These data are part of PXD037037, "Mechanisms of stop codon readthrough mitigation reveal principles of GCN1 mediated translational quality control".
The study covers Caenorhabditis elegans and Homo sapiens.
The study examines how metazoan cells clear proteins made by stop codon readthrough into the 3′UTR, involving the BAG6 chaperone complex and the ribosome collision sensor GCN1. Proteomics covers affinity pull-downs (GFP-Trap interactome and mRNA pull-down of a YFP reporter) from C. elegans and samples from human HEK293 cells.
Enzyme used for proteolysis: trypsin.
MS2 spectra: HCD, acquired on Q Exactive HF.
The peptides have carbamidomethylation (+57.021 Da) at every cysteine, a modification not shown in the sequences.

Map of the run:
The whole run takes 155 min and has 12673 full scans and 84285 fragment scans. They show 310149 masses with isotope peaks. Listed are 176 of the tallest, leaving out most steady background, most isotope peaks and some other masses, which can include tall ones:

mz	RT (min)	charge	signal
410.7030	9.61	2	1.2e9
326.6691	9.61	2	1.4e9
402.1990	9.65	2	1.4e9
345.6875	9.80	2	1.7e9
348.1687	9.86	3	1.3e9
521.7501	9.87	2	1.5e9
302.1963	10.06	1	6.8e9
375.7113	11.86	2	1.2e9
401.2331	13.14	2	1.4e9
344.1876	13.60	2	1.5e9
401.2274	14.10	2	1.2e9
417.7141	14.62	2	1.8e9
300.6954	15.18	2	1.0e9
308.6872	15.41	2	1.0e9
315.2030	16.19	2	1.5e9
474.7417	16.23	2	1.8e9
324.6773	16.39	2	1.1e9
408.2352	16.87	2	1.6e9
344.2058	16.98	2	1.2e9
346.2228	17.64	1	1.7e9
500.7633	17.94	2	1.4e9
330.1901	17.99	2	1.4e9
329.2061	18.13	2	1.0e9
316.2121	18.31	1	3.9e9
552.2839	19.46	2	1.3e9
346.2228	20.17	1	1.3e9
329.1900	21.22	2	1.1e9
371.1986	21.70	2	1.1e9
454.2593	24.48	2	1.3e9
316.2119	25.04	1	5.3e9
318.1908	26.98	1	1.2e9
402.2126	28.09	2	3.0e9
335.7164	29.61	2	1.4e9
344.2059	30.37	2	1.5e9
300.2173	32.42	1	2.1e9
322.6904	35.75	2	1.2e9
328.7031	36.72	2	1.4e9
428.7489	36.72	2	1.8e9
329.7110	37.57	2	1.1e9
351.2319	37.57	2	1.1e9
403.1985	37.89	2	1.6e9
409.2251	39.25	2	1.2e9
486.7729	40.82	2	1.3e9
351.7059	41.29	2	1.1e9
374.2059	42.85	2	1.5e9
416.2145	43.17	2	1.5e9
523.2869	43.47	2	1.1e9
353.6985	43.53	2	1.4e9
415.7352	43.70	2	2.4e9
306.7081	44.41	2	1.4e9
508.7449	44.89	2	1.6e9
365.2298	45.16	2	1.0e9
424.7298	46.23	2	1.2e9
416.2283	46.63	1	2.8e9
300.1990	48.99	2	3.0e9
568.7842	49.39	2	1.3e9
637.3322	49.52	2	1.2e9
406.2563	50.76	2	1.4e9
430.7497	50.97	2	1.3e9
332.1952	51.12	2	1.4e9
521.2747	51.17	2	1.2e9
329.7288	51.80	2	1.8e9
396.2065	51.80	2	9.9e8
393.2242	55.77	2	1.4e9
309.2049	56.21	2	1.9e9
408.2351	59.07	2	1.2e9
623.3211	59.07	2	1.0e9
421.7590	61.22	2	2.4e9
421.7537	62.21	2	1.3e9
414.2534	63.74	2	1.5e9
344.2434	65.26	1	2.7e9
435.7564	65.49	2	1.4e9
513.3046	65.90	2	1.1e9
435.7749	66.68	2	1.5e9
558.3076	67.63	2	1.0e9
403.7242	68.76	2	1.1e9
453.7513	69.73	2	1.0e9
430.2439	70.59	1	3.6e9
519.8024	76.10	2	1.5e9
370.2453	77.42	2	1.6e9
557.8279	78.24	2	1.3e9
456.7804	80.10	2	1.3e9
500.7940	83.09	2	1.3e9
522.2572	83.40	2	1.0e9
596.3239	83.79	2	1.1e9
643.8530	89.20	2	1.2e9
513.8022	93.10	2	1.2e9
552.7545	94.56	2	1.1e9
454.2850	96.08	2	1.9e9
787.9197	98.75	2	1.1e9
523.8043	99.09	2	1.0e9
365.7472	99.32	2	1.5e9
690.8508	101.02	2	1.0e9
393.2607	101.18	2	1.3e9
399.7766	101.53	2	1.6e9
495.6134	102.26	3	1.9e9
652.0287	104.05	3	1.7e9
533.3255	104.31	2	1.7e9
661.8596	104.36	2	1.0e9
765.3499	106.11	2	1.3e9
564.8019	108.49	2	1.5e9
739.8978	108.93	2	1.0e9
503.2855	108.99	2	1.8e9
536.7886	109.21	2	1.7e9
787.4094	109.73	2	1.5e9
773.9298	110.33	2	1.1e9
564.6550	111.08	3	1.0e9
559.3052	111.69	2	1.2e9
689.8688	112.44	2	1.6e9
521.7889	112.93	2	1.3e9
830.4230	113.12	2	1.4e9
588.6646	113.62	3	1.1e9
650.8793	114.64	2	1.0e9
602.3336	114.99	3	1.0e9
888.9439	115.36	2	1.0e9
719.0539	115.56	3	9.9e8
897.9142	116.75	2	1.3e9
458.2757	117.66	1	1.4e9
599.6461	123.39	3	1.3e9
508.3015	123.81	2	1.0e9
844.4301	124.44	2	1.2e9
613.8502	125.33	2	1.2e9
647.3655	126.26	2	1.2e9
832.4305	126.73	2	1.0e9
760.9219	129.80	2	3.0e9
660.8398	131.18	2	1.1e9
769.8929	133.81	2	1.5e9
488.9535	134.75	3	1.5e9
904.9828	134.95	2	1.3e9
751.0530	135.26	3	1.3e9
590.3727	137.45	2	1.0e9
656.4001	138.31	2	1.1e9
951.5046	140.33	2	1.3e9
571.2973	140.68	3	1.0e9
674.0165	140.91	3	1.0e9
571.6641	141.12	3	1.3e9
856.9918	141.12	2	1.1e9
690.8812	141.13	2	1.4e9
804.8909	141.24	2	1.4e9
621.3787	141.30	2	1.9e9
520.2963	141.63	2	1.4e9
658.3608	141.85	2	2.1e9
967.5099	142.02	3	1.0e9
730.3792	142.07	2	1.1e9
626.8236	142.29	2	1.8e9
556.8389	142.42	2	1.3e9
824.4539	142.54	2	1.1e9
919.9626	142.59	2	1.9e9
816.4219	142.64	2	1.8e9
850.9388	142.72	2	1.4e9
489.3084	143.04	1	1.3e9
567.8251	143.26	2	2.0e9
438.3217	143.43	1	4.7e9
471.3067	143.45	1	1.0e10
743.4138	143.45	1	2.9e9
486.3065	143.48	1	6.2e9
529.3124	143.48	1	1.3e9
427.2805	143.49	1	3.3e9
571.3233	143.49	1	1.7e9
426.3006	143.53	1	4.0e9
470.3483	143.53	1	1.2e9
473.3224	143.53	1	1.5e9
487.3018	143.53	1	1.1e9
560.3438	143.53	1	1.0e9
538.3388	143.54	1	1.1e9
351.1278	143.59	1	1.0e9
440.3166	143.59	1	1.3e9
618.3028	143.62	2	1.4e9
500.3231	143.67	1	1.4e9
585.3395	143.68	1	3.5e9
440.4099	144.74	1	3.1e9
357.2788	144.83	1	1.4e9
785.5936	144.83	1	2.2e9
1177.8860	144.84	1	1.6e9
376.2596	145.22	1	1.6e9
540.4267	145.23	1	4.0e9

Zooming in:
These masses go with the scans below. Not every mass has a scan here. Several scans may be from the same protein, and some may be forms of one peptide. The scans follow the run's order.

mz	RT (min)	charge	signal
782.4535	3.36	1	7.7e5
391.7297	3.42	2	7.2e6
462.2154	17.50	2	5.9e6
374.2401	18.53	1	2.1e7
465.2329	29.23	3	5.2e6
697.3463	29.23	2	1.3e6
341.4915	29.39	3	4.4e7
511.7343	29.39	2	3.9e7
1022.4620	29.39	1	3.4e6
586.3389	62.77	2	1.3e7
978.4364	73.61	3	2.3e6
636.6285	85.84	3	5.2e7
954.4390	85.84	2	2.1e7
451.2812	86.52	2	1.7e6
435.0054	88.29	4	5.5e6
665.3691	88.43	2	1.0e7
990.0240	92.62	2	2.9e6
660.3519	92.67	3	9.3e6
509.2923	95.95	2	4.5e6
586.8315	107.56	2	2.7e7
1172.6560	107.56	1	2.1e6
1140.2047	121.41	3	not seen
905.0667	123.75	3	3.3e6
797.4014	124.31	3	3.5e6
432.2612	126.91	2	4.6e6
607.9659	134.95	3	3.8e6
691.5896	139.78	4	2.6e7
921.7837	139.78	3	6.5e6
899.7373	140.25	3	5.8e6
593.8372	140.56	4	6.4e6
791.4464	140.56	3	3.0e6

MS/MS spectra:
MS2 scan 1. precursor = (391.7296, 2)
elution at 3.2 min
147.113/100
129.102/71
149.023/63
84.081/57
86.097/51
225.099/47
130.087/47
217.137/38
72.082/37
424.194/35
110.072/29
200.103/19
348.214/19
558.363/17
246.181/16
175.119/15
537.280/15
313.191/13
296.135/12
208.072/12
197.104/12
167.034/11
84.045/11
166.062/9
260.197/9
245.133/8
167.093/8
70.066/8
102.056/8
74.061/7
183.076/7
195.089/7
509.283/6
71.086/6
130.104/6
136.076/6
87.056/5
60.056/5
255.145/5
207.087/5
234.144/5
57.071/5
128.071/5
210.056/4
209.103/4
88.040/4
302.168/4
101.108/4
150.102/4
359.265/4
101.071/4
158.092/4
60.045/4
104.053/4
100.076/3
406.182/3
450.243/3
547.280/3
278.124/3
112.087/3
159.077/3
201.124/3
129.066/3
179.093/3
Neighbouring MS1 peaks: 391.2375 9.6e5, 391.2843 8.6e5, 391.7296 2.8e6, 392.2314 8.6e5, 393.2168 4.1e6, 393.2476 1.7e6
Possible sequences:
* SHAQIVK | 99%
Source protein: Basement membrane proteoglycan (unc-52, Q06561)
Fragment annotation: 147.113: y1 | 246.181: y2 | 359.265: y3 | 558.363: y5 | 348.214: y6 2+ | 225.099: b2 | 296.135: b3 | 424.194: b4 | 537.280: b5 | 129.102: y1-H2O | 130.087: y1-NH3 | 207.087: b2-H2O | 278.124: b3-H2O | 406.182: b4-H2O | 60.045: a1 | 197.104: a2 | 509.283: a5 | 200.103: internal AQ | 209.103: internal HA | 450.243: internal HAQI | 72.082: immonium V | 84.045: immonium Q-NH3 | 84.081: immonium K-NH3 | 86.097: immonium L/I | 101.071: immonium Q | 101.108: immonium K | 110.072: immonium H | 130.104: y1-H2O iso1

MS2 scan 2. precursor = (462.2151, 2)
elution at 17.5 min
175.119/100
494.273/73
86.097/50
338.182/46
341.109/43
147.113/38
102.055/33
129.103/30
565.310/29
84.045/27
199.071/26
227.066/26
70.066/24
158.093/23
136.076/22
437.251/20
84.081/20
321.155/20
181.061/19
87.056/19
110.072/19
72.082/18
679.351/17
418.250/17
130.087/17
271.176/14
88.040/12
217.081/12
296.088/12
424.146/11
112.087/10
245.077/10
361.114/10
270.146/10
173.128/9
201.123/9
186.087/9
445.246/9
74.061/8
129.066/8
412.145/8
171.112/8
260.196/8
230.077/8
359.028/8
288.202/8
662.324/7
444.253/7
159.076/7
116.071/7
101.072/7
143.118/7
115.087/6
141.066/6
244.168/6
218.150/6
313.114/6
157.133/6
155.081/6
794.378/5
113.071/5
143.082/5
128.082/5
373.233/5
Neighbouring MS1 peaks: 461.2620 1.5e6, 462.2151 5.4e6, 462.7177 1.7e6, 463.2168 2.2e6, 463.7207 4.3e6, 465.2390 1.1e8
Possible sequences:
* EDNAGVYR | 99%
Source protein: Basement membrane proteoglycan (unc-52, Q06561)
Fragment annotation: 175.119: y1 | 338.182: y2 | 437.251: y3 | 494.273: y4 | 565.310: y5 | 679.351: y6 | 794.378: y7 | 245.077: b2 | 158.093: y1-NH3 | 321.155: y2-NH3 | 662.324: y6-NH3 | 227.066: b2-H2O | 341.109: b3-H2O | 412.145: b4-H2O | 102.055: a1 | 217.081: a2 | 101.072: internal AG-CO | 129.066: internal AG | 186.087: internal NA | 230.077: internal DN | 72.082: immonium V | 84.045: immonium E-H2O | 87.056: immonium N | 88.040: immonium D | 112.087: immonium R-NH3 | 136.076: immonium Y

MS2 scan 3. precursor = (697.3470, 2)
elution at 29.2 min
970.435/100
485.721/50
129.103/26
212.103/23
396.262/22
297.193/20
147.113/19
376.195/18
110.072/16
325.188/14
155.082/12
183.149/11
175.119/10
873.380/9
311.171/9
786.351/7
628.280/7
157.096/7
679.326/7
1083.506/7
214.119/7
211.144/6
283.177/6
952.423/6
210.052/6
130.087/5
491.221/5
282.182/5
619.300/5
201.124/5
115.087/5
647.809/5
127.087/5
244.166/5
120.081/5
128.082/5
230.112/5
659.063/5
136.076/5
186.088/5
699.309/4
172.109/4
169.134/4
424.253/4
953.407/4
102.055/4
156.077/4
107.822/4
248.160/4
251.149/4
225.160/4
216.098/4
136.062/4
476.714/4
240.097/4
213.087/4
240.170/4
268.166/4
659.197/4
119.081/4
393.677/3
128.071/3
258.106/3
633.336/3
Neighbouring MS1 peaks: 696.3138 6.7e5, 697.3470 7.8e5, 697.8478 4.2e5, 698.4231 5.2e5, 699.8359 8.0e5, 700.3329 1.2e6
Possible sequences:
* VGGPLPSSAHDSGGR | 99%
Source protein: Basement membrane proteoglycan (unc-52, Q06561)
Fragment annotation: 175.119: y1 | 376.195: y4 | 491.221: y5 | 628.280: y6 | 699.309: y7 | 786.351: y8 | 393.677: y8 2+ | 873.380: y9 | 970.435: y10 | 485.721: y10 2+ | 1083.506: y11 | 619.300: y13 2+ | 647.809: y14 2+ | 157.096: b2 | 214.119: b3 | 311.171: b4 | 424.253: b5 | 952.423: y10-H2O | 953.407: y10-NH3 | 476.714: y10-H2O 2+ | 129.103: a2 | 283.177: a4 | 396.262: a5 | 127.087: internal GP-CO | 155.082: internal GP | 183.149: internal PL-CO | 211.144: internal PL | 212.103: internal GGP | 268.166: internal GPL | 325.188: internal GGPL | 110.072: immonium H

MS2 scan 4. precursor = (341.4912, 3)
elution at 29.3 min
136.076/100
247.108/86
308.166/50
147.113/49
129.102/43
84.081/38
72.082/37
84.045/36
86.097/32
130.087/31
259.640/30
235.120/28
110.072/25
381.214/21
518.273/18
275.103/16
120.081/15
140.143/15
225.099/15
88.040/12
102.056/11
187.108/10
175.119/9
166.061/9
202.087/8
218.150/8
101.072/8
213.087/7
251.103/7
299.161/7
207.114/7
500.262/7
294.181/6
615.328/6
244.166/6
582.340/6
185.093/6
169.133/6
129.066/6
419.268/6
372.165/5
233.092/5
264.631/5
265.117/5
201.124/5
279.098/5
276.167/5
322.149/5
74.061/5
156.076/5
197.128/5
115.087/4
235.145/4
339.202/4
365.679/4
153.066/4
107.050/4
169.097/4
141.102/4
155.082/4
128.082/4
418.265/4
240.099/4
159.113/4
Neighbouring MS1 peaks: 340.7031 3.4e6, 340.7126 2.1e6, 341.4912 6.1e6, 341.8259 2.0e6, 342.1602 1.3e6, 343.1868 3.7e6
Possible sequences:
* EYDPHSFK | 99%
Source protein: NADH dehydrogenase [ubiquinone] 1 beta subcomplex subunit 4 (nuo-6, Q23098)
Fragment annotation: 147.113: y1 | 74.061: y1 2+ | 294.181: y2 | 381.214: y3 | 518.273: y4 | 259.640: y4 2+ | 615.328: y5 | 308.166: y5 2+ | 365.679: y6 2+ | 129.102: y1-H2O | 130.087: y1-NH3 | 500.262: y4-H2O | 299.161: y5-H2O 2+ | 275.103: b2-H2O | 102.056: a1 | 265.117: a2 | 185.093: internal DP-CO | 213.087: internal DP | 225.099: internal HS | 235.120: internal PH | 251.103: internal YD-CO | 279.098: internal YD | 322.149: internal PHS | 372.165: internal HSF | 84.045: immonium E-H2O | 84.081: immonium K-NH3 | 88.040: immonium D | 110.072: immonium H | 120.081: immonium F | 136.076: immonium Y

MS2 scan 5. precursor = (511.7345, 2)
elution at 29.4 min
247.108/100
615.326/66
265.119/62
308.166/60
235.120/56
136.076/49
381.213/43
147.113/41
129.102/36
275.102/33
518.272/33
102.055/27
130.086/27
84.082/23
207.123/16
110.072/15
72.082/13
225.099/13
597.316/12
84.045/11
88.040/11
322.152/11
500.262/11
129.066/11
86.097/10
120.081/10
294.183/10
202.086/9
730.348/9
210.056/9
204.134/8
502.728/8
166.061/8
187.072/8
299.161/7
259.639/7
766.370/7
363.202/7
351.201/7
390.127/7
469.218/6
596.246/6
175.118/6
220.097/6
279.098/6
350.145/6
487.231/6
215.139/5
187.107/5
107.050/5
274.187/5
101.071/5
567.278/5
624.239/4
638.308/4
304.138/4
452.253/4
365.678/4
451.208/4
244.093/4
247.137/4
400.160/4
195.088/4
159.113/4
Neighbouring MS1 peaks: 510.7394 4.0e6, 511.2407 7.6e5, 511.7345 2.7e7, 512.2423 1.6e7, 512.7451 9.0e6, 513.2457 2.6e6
The same neutral mass as scan 4, in a different charge state and at about the same time. The peaks in common include scan 4's y1, y2, y3, y4, y4 2+, y5, y5 2+ and y6 2+.
Possible sequences:
* EYDPHSFK | 99%
Source protein: NADH dehydrogenase [ubiquinone] 1 beta subcomplex subunit 4 (nuo-6, Q23098)
Fragment annotation: 147.113: y1 | 294.183: y2 | 381.213: y3 | 518.272: y4 | 259.639: y4 2+ | 615.326: y5 | 308.166: y5 2+ | 730.348: y6 | 365.678: y6 2+ | 129.102: y1-H2O | 130.086: y1-NH3 | 363.202: y3-H2O | 500.262: y4-H2O | 597.316: y5-H2O | 299.161: y5-H2O 2+ | 275.102: b2-H2O | 390.127: b3-H2O | 624.239: b5-H2O | 102.055: a1 | 265.119: a2 | 502.728: p-H2O 2+ | 207.123: internal PH-CO | 225.099: internal HS | 235.120: internal PH | 279.098: internal YD | 304.138: internal PHS-H2O | 322.152: internal PHS | 350.145: internal DPH | 469.218: internal PHSF | 84.045: immonium E-H2O | 84.082: immonium K-NH3 | 88.040: immonium D | 110.072: immonium H | 120.081: immonium F | 136.076: immonium Y
Further peaks fit a co-eluting peptide: AGEGAADTFGK (2+, m/z 512.24): 129.066: b2 | 204.134: y2 | 351.201: y3 | 452.253: y4 | 567.278: y5 | 766.370: y8

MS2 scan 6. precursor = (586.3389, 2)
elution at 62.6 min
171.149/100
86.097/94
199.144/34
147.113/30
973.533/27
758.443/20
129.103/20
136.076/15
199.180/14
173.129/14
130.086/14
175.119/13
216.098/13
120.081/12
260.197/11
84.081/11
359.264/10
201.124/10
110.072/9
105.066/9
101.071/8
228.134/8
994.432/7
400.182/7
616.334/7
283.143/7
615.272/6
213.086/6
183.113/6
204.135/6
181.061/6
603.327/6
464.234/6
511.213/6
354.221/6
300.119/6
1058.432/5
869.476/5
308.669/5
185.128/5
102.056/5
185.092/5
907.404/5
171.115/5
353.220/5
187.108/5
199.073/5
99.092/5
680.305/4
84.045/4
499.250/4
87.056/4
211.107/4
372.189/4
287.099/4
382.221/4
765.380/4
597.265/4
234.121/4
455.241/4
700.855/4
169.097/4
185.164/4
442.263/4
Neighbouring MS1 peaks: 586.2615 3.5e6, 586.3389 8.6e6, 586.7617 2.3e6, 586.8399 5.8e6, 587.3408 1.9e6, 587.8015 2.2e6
Possible sequences:
* VVSQGDNIVLK | 99%
Source protein: Basement membrane proteoglycan (unc-52, Q06561)
Fragment annotation: 147.113: y1 | 260.197: y2 | 359.264: y3 | 758.443: y7 | 973.533: y9 | 199.144: b2 | 129.103: y1-H2O | 130.086: y1-NH3 | 869.476: y8-NH3 | 171.149: a2 | 169.097: internal VS-H2O | 187.108: internal VS | 216.098: internal SQ | 228.134: internal NI | 287.099: internal GDN | 372.189: internal VSQG | 400.182: internal GDNI | 84.045: immonium Q-NH3 | 84.081: immonium K-NH3 | 86.097: immonium L/I | 87.056: immonium N | 101.071: immonium Q

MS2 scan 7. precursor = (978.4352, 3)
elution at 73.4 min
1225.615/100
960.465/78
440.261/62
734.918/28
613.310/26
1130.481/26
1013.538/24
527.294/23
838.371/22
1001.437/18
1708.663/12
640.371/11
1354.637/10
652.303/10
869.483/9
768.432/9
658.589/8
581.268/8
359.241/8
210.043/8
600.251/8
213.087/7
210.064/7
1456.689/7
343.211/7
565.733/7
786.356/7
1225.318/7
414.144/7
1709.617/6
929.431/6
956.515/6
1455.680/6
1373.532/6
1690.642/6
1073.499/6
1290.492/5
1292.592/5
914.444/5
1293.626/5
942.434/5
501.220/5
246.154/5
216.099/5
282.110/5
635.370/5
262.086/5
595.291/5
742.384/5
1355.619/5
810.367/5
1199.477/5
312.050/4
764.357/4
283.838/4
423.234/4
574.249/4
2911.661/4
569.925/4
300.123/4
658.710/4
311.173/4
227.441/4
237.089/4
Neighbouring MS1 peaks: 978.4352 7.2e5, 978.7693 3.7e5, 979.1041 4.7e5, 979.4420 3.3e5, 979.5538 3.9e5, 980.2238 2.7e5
Possible sequences:
* SQLHDAGEYECTSTEPDGSTQLSPPAR | 99%
Source protein: Basement membrane proteoglycan (unc-52, Q06561)
Fragment annotation: 246.154: y2 | 343.211: y3 | 440.261: y4 | 527.294: y5 | 640.371: y6 | 768.432: y7 | 869.483: y8 | 956.515: y9 | 1013.538: y10 | 1225.615: y12 | 613.310: y12 2+ | 1354.637: y13 | 1455.680: y14 | 216.099: b2 | 581.268: b5 | 652.303: b6 | 838.371: b8 | 1001.437: b9 | 501.220: b9 2+ | 1130.481: b10 | 565.733: b10 2+ | 1290.492: b11 | 1708.663: b15 | 423.234: y4-NH3 | 311.173: b3-H2O | 1373.532: b12-H2O | 1690.642: b15-H2O | 213.087: internal PD | 262.086: internal CT | 1456.689: y14 iso1

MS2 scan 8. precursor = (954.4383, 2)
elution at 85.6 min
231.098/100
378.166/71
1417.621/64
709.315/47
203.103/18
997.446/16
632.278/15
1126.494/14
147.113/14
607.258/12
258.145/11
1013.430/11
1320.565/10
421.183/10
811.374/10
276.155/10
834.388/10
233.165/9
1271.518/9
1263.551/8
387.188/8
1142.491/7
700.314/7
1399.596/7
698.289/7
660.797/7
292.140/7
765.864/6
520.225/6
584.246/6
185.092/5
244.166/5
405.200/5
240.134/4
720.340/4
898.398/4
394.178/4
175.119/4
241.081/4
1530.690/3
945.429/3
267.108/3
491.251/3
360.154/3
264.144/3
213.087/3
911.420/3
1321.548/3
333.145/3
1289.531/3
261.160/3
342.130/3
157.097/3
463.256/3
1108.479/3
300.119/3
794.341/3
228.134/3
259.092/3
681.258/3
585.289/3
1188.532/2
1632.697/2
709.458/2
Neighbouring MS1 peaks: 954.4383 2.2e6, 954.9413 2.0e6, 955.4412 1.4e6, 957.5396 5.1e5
Possible sequences:
* TEFLPGHEYNLSDEEK | 99%
Source protein: NADH dehydrogenase [ubiquinone] 1 beta subcomplex subunit 4 (nuo-6, Q23098)
Fragment annotation: 147.113: y1 | 276.155: y2 | 405.200: y3 | 520.225: y4 | 607.258: y5 | 720.340: y6 | 834.388: y7 | 997.446: y8 | 1126.494: y9 | 1263.551: y10 | 632.278: y10 2+ | 1320.565: y11 | 660.797: y11 2+ | 1417.621: y12 | 709.315: y12 2+ | 1530.690: y13 | 765.864: y13 2+ | 231.098: b2 | 378.166: b3 | 491.251: b4 | 911.420: b8 | 1188.532: b10 | 258.145: y2-H2O | 387.188: y3-H2O | 1108.479: y9-H2O | 700.314: y12-H2O 2+ | 213.087: b2-H2O | 360.154: b3-H2O | 203.103: a2 | 463.256: a4 | 945.429: p-H2O 2+ | 228.134: internal NL | 233.165: internal FL-CO | 241.081: internal EE-H2O | 259.092: internal EE | 261.160: internal FL | 267.108: internal HE | 292.140: internal PGH | 421.183: internal PGHE | 584.246: internal PGHEY | 698.289: internal PGHEYN

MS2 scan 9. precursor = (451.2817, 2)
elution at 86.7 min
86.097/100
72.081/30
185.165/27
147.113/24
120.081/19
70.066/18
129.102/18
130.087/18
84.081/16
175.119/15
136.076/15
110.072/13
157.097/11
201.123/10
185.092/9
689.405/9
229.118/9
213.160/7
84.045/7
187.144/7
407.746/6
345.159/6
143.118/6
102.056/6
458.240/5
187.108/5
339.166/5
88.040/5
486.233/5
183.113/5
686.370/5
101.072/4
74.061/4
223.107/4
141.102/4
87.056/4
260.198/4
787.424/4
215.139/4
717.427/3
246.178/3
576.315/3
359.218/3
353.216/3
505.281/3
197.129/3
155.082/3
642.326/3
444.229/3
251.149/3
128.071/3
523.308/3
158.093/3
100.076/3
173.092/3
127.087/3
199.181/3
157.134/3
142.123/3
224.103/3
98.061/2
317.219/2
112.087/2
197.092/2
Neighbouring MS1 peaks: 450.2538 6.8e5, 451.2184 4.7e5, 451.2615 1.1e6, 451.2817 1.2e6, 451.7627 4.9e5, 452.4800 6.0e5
Possible sequences:
* LVLACVVK | 98%
Source protein: CCR4-NOT transcription complex subunit let-711 (let-711, Q20937)
Fragment annotation: 147.113: y1 | 246.178: y2 | 505.281: y4 | 576.315: y5 | 689.405: y6 | 213.160: b2 | 129.102: y1-H2O | 130.087: y1-NH3 | 185.165: a2 | 345.159: internal LAC | 444.229: internal VLAC | 72.081: immonium V | 84.081: immonium K-NH3 | 86.097: immonium L/I

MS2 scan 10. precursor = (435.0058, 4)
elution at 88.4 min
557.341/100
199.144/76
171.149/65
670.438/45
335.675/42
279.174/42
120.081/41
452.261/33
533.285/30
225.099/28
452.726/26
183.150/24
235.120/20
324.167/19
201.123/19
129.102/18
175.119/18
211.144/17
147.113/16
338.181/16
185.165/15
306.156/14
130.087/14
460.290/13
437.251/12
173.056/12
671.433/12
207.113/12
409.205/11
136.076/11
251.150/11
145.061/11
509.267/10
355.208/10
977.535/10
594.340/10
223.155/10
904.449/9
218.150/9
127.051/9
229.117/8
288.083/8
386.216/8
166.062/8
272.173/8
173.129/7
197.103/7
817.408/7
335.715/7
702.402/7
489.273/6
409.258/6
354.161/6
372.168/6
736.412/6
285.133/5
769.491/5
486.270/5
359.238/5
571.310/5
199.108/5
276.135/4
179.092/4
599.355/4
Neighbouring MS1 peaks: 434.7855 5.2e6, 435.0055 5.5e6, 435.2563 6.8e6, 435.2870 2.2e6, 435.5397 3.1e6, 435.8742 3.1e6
Possible sequences:
* IVSHLPLFQLHPHAK | 99%
Source protein: CCR4-NOT transcription complex subunit let-711 (let-711, Q20937)
Fragment annotation: 147.113: y1 | 218.150: y2 | 355.208: y3 | 452.261: y4 | 702.402: y6 | 977.535: y8 | 489.273: y8 2+ | 594.340: y10 2+ | 437.251: b4 | 129.102: y1-H2O | 130.087: y1-NH3 | 201.123: y2-NH3 | 338.181: y3-NH3 | 185.165: a2 | 409.258: a4 | 306.156: internal PHA | 324.167: internal VSH | 486.270: internal PLFQ | 599.355: internal PLFQL | 736.412: internal PLFQLH | 120.081: immonium F
Further peaks fit a co-eluting peptide: VVLPTIAR (2+, m/z 434.79): 175.119: y1 | 199.144: b2 | 359.238: y3 | 460.290: y4 | 557.341: y5 | 769.491: y7

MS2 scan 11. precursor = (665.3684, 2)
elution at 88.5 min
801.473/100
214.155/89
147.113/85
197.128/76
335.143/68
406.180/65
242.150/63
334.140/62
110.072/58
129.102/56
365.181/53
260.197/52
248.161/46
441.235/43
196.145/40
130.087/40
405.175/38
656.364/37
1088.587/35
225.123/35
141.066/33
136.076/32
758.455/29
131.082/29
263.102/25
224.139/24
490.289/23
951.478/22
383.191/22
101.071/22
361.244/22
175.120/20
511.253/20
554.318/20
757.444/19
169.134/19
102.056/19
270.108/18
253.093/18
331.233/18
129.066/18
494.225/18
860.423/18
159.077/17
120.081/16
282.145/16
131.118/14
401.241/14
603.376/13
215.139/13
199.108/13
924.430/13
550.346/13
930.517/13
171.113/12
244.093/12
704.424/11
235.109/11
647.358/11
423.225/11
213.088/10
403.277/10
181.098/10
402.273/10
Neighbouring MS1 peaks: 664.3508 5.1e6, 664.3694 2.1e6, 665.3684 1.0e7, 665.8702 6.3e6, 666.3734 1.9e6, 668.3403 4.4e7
Possible sequences:
* QLGTEPTLEITK | 99%
Source protein: Basement membrane proteoglycan (unc-52, Q06561)
Fragment annotation: 147.113: y1 | 248.161: y2 | 361.244: y3 | 490.289: y4 | 603.376: y5 | 704.424: y6 | 801.473: y7 | 401.241: y7 2+ | 930.517: y8 | 1088.587: y10 | 242.150: b2 | 129.102: y1-H2O | 130.087: y1-NH3 | 224.139: b2-H2O | 225.123: b2-NH3 | 282.145: b3-NH3 | 383.191: b4-NH3 | 511.253: b5-H2O | 951.478: b9-H2O | 101.071: a1 | 214.155: a2 | 656.364: p-H2O 2+ | 441.235: internal EPTL | 554.318: internal PTLEI | 102.056: immonium E

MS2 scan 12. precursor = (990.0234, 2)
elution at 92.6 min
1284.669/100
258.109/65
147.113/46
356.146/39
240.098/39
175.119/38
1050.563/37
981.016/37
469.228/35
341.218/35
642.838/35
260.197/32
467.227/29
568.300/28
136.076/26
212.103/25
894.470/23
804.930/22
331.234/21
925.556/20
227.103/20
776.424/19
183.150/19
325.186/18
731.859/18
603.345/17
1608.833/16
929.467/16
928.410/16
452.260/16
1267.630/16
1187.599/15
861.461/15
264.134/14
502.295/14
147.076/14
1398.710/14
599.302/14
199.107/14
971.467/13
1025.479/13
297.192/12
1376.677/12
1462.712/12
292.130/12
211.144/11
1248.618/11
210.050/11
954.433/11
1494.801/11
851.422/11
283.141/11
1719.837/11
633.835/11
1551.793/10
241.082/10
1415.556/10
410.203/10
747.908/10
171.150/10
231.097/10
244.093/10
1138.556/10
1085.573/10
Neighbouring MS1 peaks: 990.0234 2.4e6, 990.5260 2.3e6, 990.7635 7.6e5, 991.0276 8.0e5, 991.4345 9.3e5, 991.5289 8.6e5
Possible sequences:
* EQLGGPLPHGVYQTGNALK | 99%
Source protein: Basement membrane proteoglycan (unc-52, Q06561)
Fragment annotation: 147.113: y1 | 260.197: y2 | 331.234: y3 | 502.295: y5 | 603.345: y6 | 894.470: y8 | 1050.563: y10 | 1187.599: y11 | 1284.669: y12 | 642.838: y12 2+ | 1494.801: y14 | 747.908: y14 2+ | 776.424: y15 2+ | 1608.833: y16 | 804.930: y16 2+ | 861.461: y17 2+ | 258.109: b2 | 929.467: b9 | 1085.573: b11 | 1248.618: b12 | 1376.677: b13 | 1719.837: b17 | 1267.630: y12-NH3 | 633.835: y12-H2O 2+ | 240.098: b2-H2O | 241.082: b2-NH3 | 410.203: b4-H2O | 467.227: b5-H2O | 851.422: b17-H2O 2+ | 981.016: p-H2O 2+ | 183.150: internal PL-CO | 211.144: internal PL | 212.103: internal GGP | 264.134: internal YQ-CO | 292.130: internal YQ | 325.186: internal LGGP | 136.076: immonium Y

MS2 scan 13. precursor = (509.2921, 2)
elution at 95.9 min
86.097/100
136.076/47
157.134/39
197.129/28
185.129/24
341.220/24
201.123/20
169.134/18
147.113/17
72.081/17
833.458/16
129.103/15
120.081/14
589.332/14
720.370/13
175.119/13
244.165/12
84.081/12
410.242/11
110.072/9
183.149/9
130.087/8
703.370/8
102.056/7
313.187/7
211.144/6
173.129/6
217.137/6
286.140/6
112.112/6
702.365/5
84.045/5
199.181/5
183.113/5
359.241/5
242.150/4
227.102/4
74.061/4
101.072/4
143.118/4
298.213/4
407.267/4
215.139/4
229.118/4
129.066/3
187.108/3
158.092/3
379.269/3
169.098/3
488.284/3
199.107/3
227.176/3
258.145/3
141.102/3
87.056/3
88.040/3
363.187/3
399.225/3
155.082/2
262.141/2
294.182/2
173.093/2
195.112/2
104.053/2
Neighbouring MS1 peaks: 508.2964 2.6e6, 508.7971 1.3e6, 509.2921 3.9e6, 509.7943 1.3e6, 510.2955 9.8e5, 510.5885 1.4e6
Possible sequences:
* AILMTEALR | 99%
Source protein: Replication factor C subunit 3 (rfc-3, Q18547)
Fragment annotation: 175.119: y1 | 359.241: y3 | 488.284: y4 | 589.332: y5 | 720.370: y6 | 833.458: y7 | 185.129: b2 | 298.213: b3 | 158.092: y1-NH3 | 702.365: y6-H2O | 157.134: a2 | 74.061: immonium T | 84.045: immonium E-H2O | 86.097: immonium L/I | 102.056: immonium E | 104.053: immonium M

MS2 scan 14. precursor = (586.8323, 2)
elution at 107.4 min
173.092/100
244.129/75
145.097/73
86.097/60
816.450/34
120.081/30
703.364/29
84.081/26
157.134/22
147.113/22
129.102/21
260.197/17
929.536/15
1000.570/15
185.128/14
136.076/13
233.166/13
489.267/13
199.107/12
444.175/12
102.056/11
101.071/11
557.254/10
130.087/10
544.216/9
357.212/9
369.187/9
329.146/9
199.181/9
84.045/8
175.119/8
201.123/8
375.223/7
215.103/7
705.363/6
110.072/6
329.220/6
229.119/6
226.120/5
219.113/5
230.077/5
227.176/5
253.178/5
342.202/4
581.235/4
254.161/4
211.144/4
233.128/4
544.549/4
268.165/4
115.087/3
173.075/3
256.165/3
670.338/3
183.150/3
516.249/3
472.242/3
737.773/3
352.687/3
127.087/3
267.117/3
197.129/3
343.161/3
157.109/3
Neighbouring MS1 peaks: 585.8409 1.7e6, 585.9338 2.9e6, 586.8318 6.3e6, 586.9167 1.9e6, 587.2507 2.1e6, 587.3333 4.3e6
Possible sequences:
* TAALLDVNDLK | 99%
Source protein: Eukaryotic translation initiation factor 3 subunit I (eif-3.I, Q965S8)
Fragment annotation: 147.113: y1 | 260.197: y2 | 375.223: y3 | 489.267: y4 | 703.364: y6 | 816.450: y7 | 929.536: y8 | 1000.570: y9 | 173.092: b2 | 244.129: b3 | 357.212: b4 | 129.102: y1-H2O | 130.087: y1-NH3 | 472.242: y4-NH3 | 226.120: b3-H2O | 145.097: a2 | 329.220: a4 | 157.134: internal AL-CO | 185.128: internal AL | 199.181: internal LL-CO | 201.123: internal LD-CO | 215.103: internal DV | 227.176: internal LL | 229.119: internal LD | 230.077: internal ND | 256.165: internal AAL | 329.146: internal DVN | 342.202: internal LLD | 343.161: internal NDL | 444.175: internal DVND | 84.081: immonium K-NH3 | 86.097: immonium L/I

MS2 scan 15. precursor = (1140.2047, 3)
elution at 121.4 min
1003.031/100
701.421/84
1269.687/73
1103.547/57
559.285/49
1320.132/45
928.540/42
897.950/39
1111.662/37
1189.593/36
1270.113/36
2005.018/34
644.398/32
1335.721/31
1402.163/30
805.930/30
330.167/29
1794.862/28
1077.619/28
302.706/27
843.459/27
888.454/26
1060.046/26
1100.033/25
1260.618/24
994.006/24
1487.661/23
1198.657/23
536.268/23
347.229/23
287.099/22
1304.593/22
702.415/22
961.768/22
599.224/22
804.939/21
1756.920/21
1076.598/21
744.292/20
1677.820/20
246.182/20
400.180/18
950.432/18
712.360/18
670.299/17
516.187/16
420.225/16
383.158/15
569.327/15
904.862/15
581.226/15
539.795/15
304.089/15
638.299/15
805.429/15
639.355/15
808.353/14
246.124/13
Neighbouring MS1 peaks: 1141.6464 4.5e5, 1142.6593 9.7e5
Possible sequences:
* SELNGDYTCTASNPIGEASDHGNVNIGPSLTVK via the M+1 peak | 85%
* something else | 15%
Source protein: Basement membrane proteoglycan (unc-52, Q06561)
Fragment annotation: 246.182: y2 | 347.229: y3 | 644.398: y6 | 701.421: y7 | 928.540: y9 | 1198.657: y12 | 1335.721: y13 | 897.950: y18 2+ | 2005.018: y20 | 1003.031: y20 2+ | 1060.046: y21 2+ | 1103.547: y22 2+ | 1189.593: y24 2+ | 1320.132: y26 2+ | 330.167: b3 | 994.006: y20-H2O 2+ | 1260.618: y25-H2O 2+ | 599.224: b6-NH3 | 287.099: internal NGD | 400.180: internal LNGD

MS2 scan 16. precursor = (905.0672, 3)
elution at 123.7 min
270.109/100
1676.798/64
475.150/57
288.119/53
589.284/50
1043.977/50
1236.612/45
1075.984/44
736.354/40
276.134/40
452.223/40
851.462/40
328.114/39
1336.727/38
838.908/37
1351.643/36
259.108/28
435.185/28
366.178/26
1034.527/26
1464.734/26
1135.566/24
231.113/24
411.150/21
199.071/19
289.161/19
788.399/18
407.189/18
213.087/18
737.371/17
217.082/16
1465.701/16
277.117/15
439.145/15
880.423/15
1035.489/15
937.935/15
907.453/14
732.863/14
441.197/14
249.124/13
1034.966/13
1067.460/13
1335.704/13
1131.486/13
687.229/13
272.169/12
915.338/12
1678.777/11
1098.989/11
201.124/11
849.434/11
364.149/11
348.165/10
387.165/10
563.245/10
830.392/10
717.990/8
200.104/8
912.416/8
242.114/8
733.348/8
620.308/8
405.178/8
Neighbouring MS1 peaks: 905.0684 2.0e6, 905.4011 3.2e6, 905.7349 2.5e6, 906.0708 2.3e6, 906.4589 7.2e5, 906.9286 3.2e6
Possible sequences:
* ASEFQPDDM[+15.9949]PDLDTTQGLFHYNR | 99%
Source protein: Uncharacterized protein C48B4.10 (C48B4.10, P34364)
Fragment annotation: 289.161: y2 | 452.223: y3 | 589.284: y4 | 736.354: y5 | 849.434: y6 | 1034.527: y8 | 1135.566: y9 | 1236.612: y10 | 1351.643: y11 | 1464.734: y12 | 732.863: y12 2+ | 1676.798: y14 | 838.908: y14 2+ | 912.416: y15 2+ | 1075.984: y18 2+ | 288.119: b3 | 435.185: b4 | 563.245: b5 | 1131.486: b20 2+ | 830.392: y14-NH3 2+ | 880.423: y15-CH4SO 2+ | 1043.977: y18-CH4SO 2+ | 1067.460: y18-NH3 2+ | 270.109: b3-H2O | 199.071: internal SE-H2O | 213.087: internal PD | 217.082: internal SE | 249.124: internal EF-CO | 259.108: internal EF-H2O | 276.134: internal FQ | 277.117: internal EF | 328.114: internal PDD | 364.149: internal SEF | 387.165: internal EFQ-H2O | 405.178: internal EFQ | 441.197: internal PDLD | 475.150: internal PDDM[+15.9949] | 687.229: internal PDDM[+15.9949]PD

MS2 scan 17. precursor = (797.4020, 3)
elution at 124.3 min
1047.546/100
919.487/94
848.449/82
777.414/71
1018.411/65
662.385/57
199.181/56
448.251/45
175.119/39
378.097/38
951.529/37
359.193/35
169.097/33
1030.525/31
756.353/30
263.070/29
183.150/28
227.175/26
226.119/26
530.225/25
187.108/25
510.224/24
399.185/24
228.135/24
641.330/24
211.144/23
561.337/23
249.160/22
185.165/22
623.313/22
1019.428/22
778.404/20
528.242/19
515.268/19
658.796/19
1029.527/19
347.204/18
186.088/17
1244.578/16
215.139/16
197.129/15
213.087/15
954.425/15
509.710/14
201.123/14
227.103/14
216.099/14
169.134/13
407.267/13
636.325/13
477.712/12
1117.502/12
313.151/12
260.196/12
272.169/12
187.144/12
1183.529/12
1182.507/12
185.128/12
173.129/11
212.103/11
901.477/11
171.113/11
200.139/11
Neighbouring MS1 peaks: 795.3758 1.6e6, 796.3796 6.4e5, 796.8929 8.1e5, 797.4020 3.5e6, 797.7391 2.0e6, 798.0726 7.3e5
Possible sequences:
* LLPAGSGGTIDM[+15.9949]DVQAADTITTAR | 90%
Source protein: CCR4-NOT transcription complex subunit let-711 (let-711, Q20937)
Fragment annotation: 175.119: y1 | 347.204: y3 | 448.251: y4 | 561.337: y5 | 662.385: y6 | 777.414: y7 | 848.449: y8 | 919.487: y9 | 1047.546: y10 | 227.175: b2 | 1244.578: b13 | 272.169: y5-H2O 2+ | 901.477: y9-H2O | 1029.527: y10-H2O | 1030.525: y10-NH3 | 515.268: y10-H2O 2+ | 199.181: a2 | 169.097: internal PA | 183.150: internal LP-CO | 187.144: internal TI-CO | 197.129: internal TI-H2O | 200.139: internal VQ-CO | 211.144: internal LP | 215.139: internal TI | 216.099: internal AGS | 226.119: internal PAG | 228.135: internal VQ | 263.070: internal DM[+15.9949] | 313.151: internal PAGS | 378.097: internal DM[+15.9949]D

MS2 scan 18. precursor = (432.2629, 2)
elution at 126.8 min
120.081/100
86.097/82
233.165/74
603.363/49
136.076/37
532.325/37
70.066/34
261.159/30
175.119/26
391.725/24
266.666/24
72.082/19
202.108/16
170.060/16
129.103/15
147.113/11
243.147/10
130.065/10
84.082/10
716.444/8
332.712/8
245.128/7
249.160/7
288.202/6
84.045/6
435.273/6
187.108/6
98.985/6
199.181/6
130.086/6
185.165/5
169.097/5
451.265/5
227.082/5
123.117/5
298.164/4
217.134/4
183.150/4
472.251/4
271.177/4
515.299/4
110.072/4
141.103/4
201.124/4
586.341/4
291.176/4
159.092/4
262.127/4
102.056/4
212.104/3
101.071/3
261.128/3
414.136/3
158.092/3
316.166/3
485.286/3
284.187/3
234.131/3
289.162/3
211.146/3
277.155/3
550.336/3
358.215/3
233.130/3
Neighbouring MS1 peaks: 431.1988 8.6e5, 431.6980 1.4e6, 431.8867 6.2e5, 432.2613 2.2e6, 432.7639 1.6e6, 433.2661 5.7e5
Possible sequences:
* FLAPFLR | 99%
Source protein: CCR4-NOT transcription complex subunit let-711 (let-711, Q20937)
Fragment annotation: 175.119: y1 | 288.202: y2 | 435.273: y3 | 532.325: y4 | 266.666: y4 2+ | 603.363: y5 | 716.444: y6 | 261.159: b2 | 158.092: y1-NH3 | 271.177: y2-NH3 | 515.299: y4-NH3 | 586.341: y5-NH3 | 243.147: b2-H2O | 233.165: a2 | 141.103: internal AP-CO | 169.097: internal AP | 217.134: internal PF-CO | 245.128: internal PF | 316.166: internal APF | 358.215: internal PFL | 70.066: immonium P | 86.097: immonium L/I | 120.081: immonium F

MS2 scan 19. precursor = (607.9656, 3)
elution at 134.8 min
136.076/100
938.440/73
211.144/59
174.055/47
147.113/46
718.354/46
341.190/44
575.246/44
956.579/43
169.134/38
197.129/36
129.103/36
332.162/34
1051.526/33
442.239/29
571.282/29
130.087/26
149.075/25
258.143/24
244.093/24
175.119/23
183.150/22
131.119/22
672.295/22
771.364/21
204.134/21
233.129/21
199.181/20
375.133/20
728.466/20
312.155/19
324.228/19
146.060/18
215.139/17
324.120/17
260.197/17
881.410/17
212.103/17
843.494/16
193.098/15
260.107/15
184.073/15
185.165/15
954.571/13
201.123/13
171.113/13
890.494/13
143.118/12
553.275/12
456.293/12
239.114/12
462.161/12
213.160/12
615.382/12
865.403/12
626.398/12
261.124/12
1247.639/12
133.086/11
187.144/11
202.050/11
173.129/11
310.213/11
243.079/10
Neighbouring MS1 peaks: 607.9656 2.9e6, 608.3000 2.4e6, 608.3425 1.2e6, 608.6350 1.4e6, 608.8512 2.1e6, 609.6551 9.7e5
Possible sequences:
* LW[+31.9898]QDPVLGYFETHGK | 90%
Source protein: NADH dehydrogenase [ubiquinone] 1 beta subcomplex subunit 4 (nuo-6, Q23098)
Fragment annotation: 147.113: y1 | 204.134: y2 | 341.190: y3 | 442.239: y4 | 571.282: y5 | 718.354: y6 | 881.410: y7 | 938.440: y8 | 1051.526: y9 | 1247.639: y11 | 332.162: b2 | 575.246: b4 | 672.295: b5 | 771.364: b6 | 129.103: y1-H2O | 130.087: y1-NH3 | 553.275: y5-H2O | 143.118: internal LG-CO | 169.134: internal PV-CO | 171.113: internal LG | 185.165: internal VL-CO | 197.129: internal PV | 213.160: internal VL | 239.114: internal TH | 244.093: internal QD | 310.213: internal PVL | 312.155: internal DPV | 462.161: internal W[+31.9898]QD | 136.076: immonium Y

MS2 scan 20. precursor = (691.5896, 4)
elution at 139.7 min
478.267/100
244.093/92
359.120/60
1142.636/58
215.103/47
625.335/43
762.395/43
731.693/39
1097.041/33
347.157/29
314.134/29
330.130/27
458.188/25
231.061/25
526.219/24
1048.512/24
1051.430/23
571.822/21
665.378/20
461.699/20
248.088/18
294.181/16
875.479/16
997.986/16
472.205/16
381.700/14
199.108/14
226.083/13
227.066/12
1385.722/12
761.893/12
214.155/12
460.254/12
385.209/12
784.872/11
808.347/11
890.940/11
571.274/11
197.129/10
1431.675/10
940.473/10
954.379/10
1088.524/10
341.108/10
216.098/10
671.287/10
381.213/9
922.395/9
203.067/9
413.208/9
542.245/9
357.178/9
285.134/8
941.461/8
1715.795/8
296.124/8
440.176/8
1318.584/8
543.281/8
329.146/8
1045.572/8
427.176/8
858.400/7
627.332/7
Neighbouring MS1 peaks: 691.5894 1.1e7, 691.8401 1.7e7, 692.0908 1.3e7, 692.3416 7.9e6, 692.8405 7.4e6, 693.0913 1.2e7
Possible sequences:
* VDDQLPTDVEEHNEPGLLHFPSFK | 99%
Source protein: Basement membrane proteoglycan (unc-52, Q06561)
Fragment annotation: 294.181: y2 | 381.213: y3 | 478.267: y4 | 625.335: y5 | 762.395: y6 | 381.700: y6 2+ | 875.479: y7 | 1142.636: y10 | 571.822: y10 2+ | 1385.722: y12 | 761.893: y13 2+ | 890.940: y15 2+ | 940.473: y16 2+ | 997.986: y17 2+ | 1048.512: y18 2+ | 1097.041: y19 2+ | 731.693: y19 3+ | 215.103: b2 | 330.130: b3 | 458.188: b4 | 571.274: b5 | 460.254: y4-H2O | 1088.524: y19-NH3 2+ | 440.176: b4-H2O | 543.281: a5 | 199.108: internal PT | 203.067: internal DD-CO | 216.098: internal DQ-CO | 231.061: internal DD | 244.093: internal DQ | 285.134: internal HF | 296.124: internal PTD-H2O | 314.134: internal PTD | 357.178: internal DQL | 359.120: internal DDQ | 472.205: internal DDQL | 542.245: internal PTDVE | 665.378: internal PGLLHF | 671.287: internal PTDVEE

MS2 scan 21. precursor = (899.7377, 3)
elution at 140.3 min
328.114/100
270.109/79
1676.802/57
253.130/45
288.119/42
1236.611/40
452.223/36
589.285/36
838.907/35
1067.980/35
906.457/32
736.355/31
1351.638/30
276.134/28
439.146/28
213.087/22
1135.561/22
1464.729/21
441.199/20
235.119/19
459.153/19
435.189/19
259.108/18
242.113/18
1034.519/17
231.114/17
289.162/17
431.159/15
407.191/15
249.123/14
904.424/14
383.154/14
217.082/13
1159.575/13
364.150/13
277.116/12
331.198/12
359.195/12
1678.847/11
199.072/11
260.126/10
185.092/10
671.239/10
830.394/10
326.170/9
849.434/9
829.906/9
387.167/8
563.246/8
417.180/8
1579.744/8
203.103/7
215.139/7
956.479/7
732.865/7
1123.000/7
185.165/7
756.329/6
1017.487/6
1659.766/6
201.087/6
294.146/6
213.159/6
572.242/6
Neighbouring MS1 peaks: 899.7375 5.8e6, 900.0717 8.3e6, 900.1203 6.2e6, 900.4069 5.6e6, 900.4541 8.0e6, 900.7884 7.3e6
Relative to scan 16, the neutral mass is about 15.99 Da lighter. Shared peaks include scan 16's y8, y9, y10, y11, y12, y12 2+, y14 and y14 2+. Shifted by that mass, divided by the ion's charge: that scan's y15 2+ to 904.424, y18 2+ to 1067.980.
Possible sequences:
* ASEFQPDDMPDLDTTQGLFHYNR | 99%
Source protein: Uncharacterized protein C48B4.10 (C48B4.10, P34364)
Fragment annotation: 289.162: y2 | 452.223: y3 | 589.285: y4 | 736.355: y5 | 849.434: y6 | 906.457: y7 | 1034.519: y8 | 1135.561: y9 | 1236.611: y10 | 1351.638: y11 | 1464.729: y12 | 732.865: y12 2+ | 1579.744: y13 | 1676.802: y14 | 838.907: y14 2+ | 904.424: y15 2+ | 1067.980: y18 2+ | 288.119: b3 | 435.189: b4 | 563.246: b5 | 1017.487: y8-NH3 | 1659.766: y14-NH3 | 829.906: y14-H2O 2+ | 830.394: y14-NH3 2+ | 1123.000: y19-H2O 2+ | 270.109: b3-H2O | 417.180: b4-H2O | 260.126: a3 | 407.191: a4 | 185.092: internal PD-CO | 199.072: internal SE-H2O | 203.103: internal TT | 213.087: internal PD | 217.082: internal SE | 249.123: internal EF-CO | 259.108: internal EF-H2O | 276.134: internal FQ | 277.116: internal EF | 326.170: internal PDL | 328.114: internal PDD | 364.150: internal SEF | 441.199: internal PDLD | 459.153: internal PDDM

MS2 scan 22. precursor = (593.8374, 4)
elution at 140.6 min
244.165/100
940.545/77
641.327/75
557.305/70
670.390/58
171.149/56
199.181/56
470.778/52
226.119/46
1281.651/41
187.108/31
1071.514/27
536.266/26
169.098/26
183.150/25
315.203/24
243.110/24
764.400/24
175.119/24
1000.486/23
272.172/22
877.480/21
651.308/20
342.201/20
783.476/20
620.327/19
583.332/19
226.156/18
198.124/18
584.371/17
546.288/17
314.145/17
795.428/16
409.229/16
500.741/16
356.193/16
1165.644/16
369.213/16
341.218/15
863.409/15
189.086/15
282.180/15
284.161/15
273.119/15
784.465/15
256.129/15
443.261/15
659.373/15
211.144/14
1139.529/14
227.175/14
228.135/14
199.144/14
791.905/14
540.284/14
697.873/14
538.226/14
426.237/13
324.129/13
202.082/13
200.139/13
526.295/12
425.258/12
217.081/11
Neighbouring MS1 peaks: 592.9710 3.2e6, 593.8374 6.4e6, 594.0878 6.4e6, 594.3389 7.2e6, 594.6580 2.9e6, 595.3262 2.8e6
Possible sequences:
* ILDVAHDIKPTGLSELLNQAPK | 90%
Source protein: CCR4-NOT transcription complex subunit let-711 (let-711, Q20937)
Fragment annotation: 244.165: y2 | 315.203: y3 | 443.261: y4 | 557.305: y5 | 670.390: y6 | 783.476: y7 | 227.175: b2 | 342.201: b3 | 764.400: b7 | 877.480: b8 | 795.428: b15 2+ | 226.156: y2-H2O | 426.237: y4-NH3 | 540.284: y5-NH3 | 199.181: a2 | 256.129: internal PTG | 314.145: internal NQA | 324.129: internal AHD | 341.218: internal LLN | 356.193: internal LNQ | 369.213: internal PTGL

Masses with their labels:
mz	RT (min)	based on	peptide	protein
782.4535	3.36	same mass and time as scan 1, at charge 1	SHAQIVK	unc-52
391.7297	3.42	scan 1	SHAQIVK	unc-52
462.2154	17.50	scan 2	EDNAGVYR	unc-52
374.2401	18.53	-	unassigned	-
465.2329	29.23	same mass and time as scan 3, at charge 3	VGGPLPSSAHDSGGR	unc-52
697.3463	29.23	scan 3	VGGPLPSSAHDSGGR	unc-52
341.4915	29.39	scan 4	EYDPHSFK	nuo-6
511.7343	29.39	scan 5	EYDPHSFK	nuo-6
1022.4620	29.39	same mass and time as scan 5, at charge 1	EYDPHSFK	nuo-6
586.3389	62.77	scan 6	VVSQGDNIVLK	unc-52
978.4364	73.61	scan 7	SQLHDAGEYECTSTEPDGSTQLSPPAR	unc-52
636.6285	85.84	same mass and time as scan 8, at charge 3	TEFLPGHEYNLSDEEK	nuo-6
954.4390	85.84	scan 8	TEFLPGHEYNLSDEEK	nuo-6
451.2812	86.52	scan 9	LVLACVVK	let-711
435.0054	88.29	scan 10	IVSHLPLFQLHPHAK	let-711
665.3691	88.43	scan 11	QLGTEPTLEITK	unc-52
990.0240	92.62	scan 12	EQLGGPLPHGVYQTGNALK	unc-52
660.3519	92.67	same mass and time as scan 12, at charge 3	EQLGGPLPHGVYQTGNALK	unc-52
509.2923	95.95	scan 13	AILMTEALR	rfc-3
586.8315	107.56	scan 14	TAALLDVNDLK	eif-3.I
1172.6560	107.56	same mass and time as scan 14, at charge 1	TAALLDVNDLK	eif-3.I
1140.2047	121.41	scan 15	SELNGDYTCTASNPIGEASDHGNVNIGPSLTVK via the M+1 peak	unc-52
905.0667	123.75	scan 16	ASEFQPDDM[+15.9949]PDLDTTQGLFHYNR	C48B4.10
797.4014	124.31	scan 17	LLPAGSGGTIDM[+15.9949]DVQAADTITTAR	let-711
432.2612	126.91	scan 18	FLAPFLR	let-711
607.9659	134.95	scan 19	LW[+31.9898]QDPVLGYFETHGK	nuo-6
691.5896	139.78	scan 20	VDDQLPTDVEEHNEPGLLHFPSFK	unc-52
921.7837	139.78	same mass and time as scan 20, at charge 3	VDDQLPTDVEEHNEPGLLHFPSFK	unc-52
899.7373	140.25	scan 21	ASEFQPDDMPDLDTTQGLFHYNR	C48B4.10
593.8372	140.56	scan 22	ILDVAHDIKPTGLSELLNQAPK	let-711
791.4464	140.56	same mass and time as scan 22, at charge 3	ILDVAHDIKPTGLSELLNQAPK	let-711

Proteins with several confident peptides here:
- Scans 1, 2, 3, 6, 7, 11, 12, 15 and 20: 9 peptides of Basement membrane proteoglycan (unc-52, Q06561). These scans cover residues 84-98, 1262-1280, 1471-1497, 1946-1978, 2115-2138, 2184-2194, 2219-2230, 2267-2273 and 2412-2419 of its 3375 residues.
- Scans 4, 5, 8 and 19: 3 peptides of NADH dehydrogenase [ubiquinone] 1 beta subcomplex subunit 4 (nuo-6, Q23098). These scans cover residues 21-51 and 72-79 of its 172 residues.
- Scans 9, 10, 17, 18 and 22: 5 peptides of CCR4-NOT transcription complex subunit let-711 (let-711, Q20937). These scans cover residues 297-320, 648-669, 1080-1087, 1595-1609 and 2319-2325 of its 2641 residues.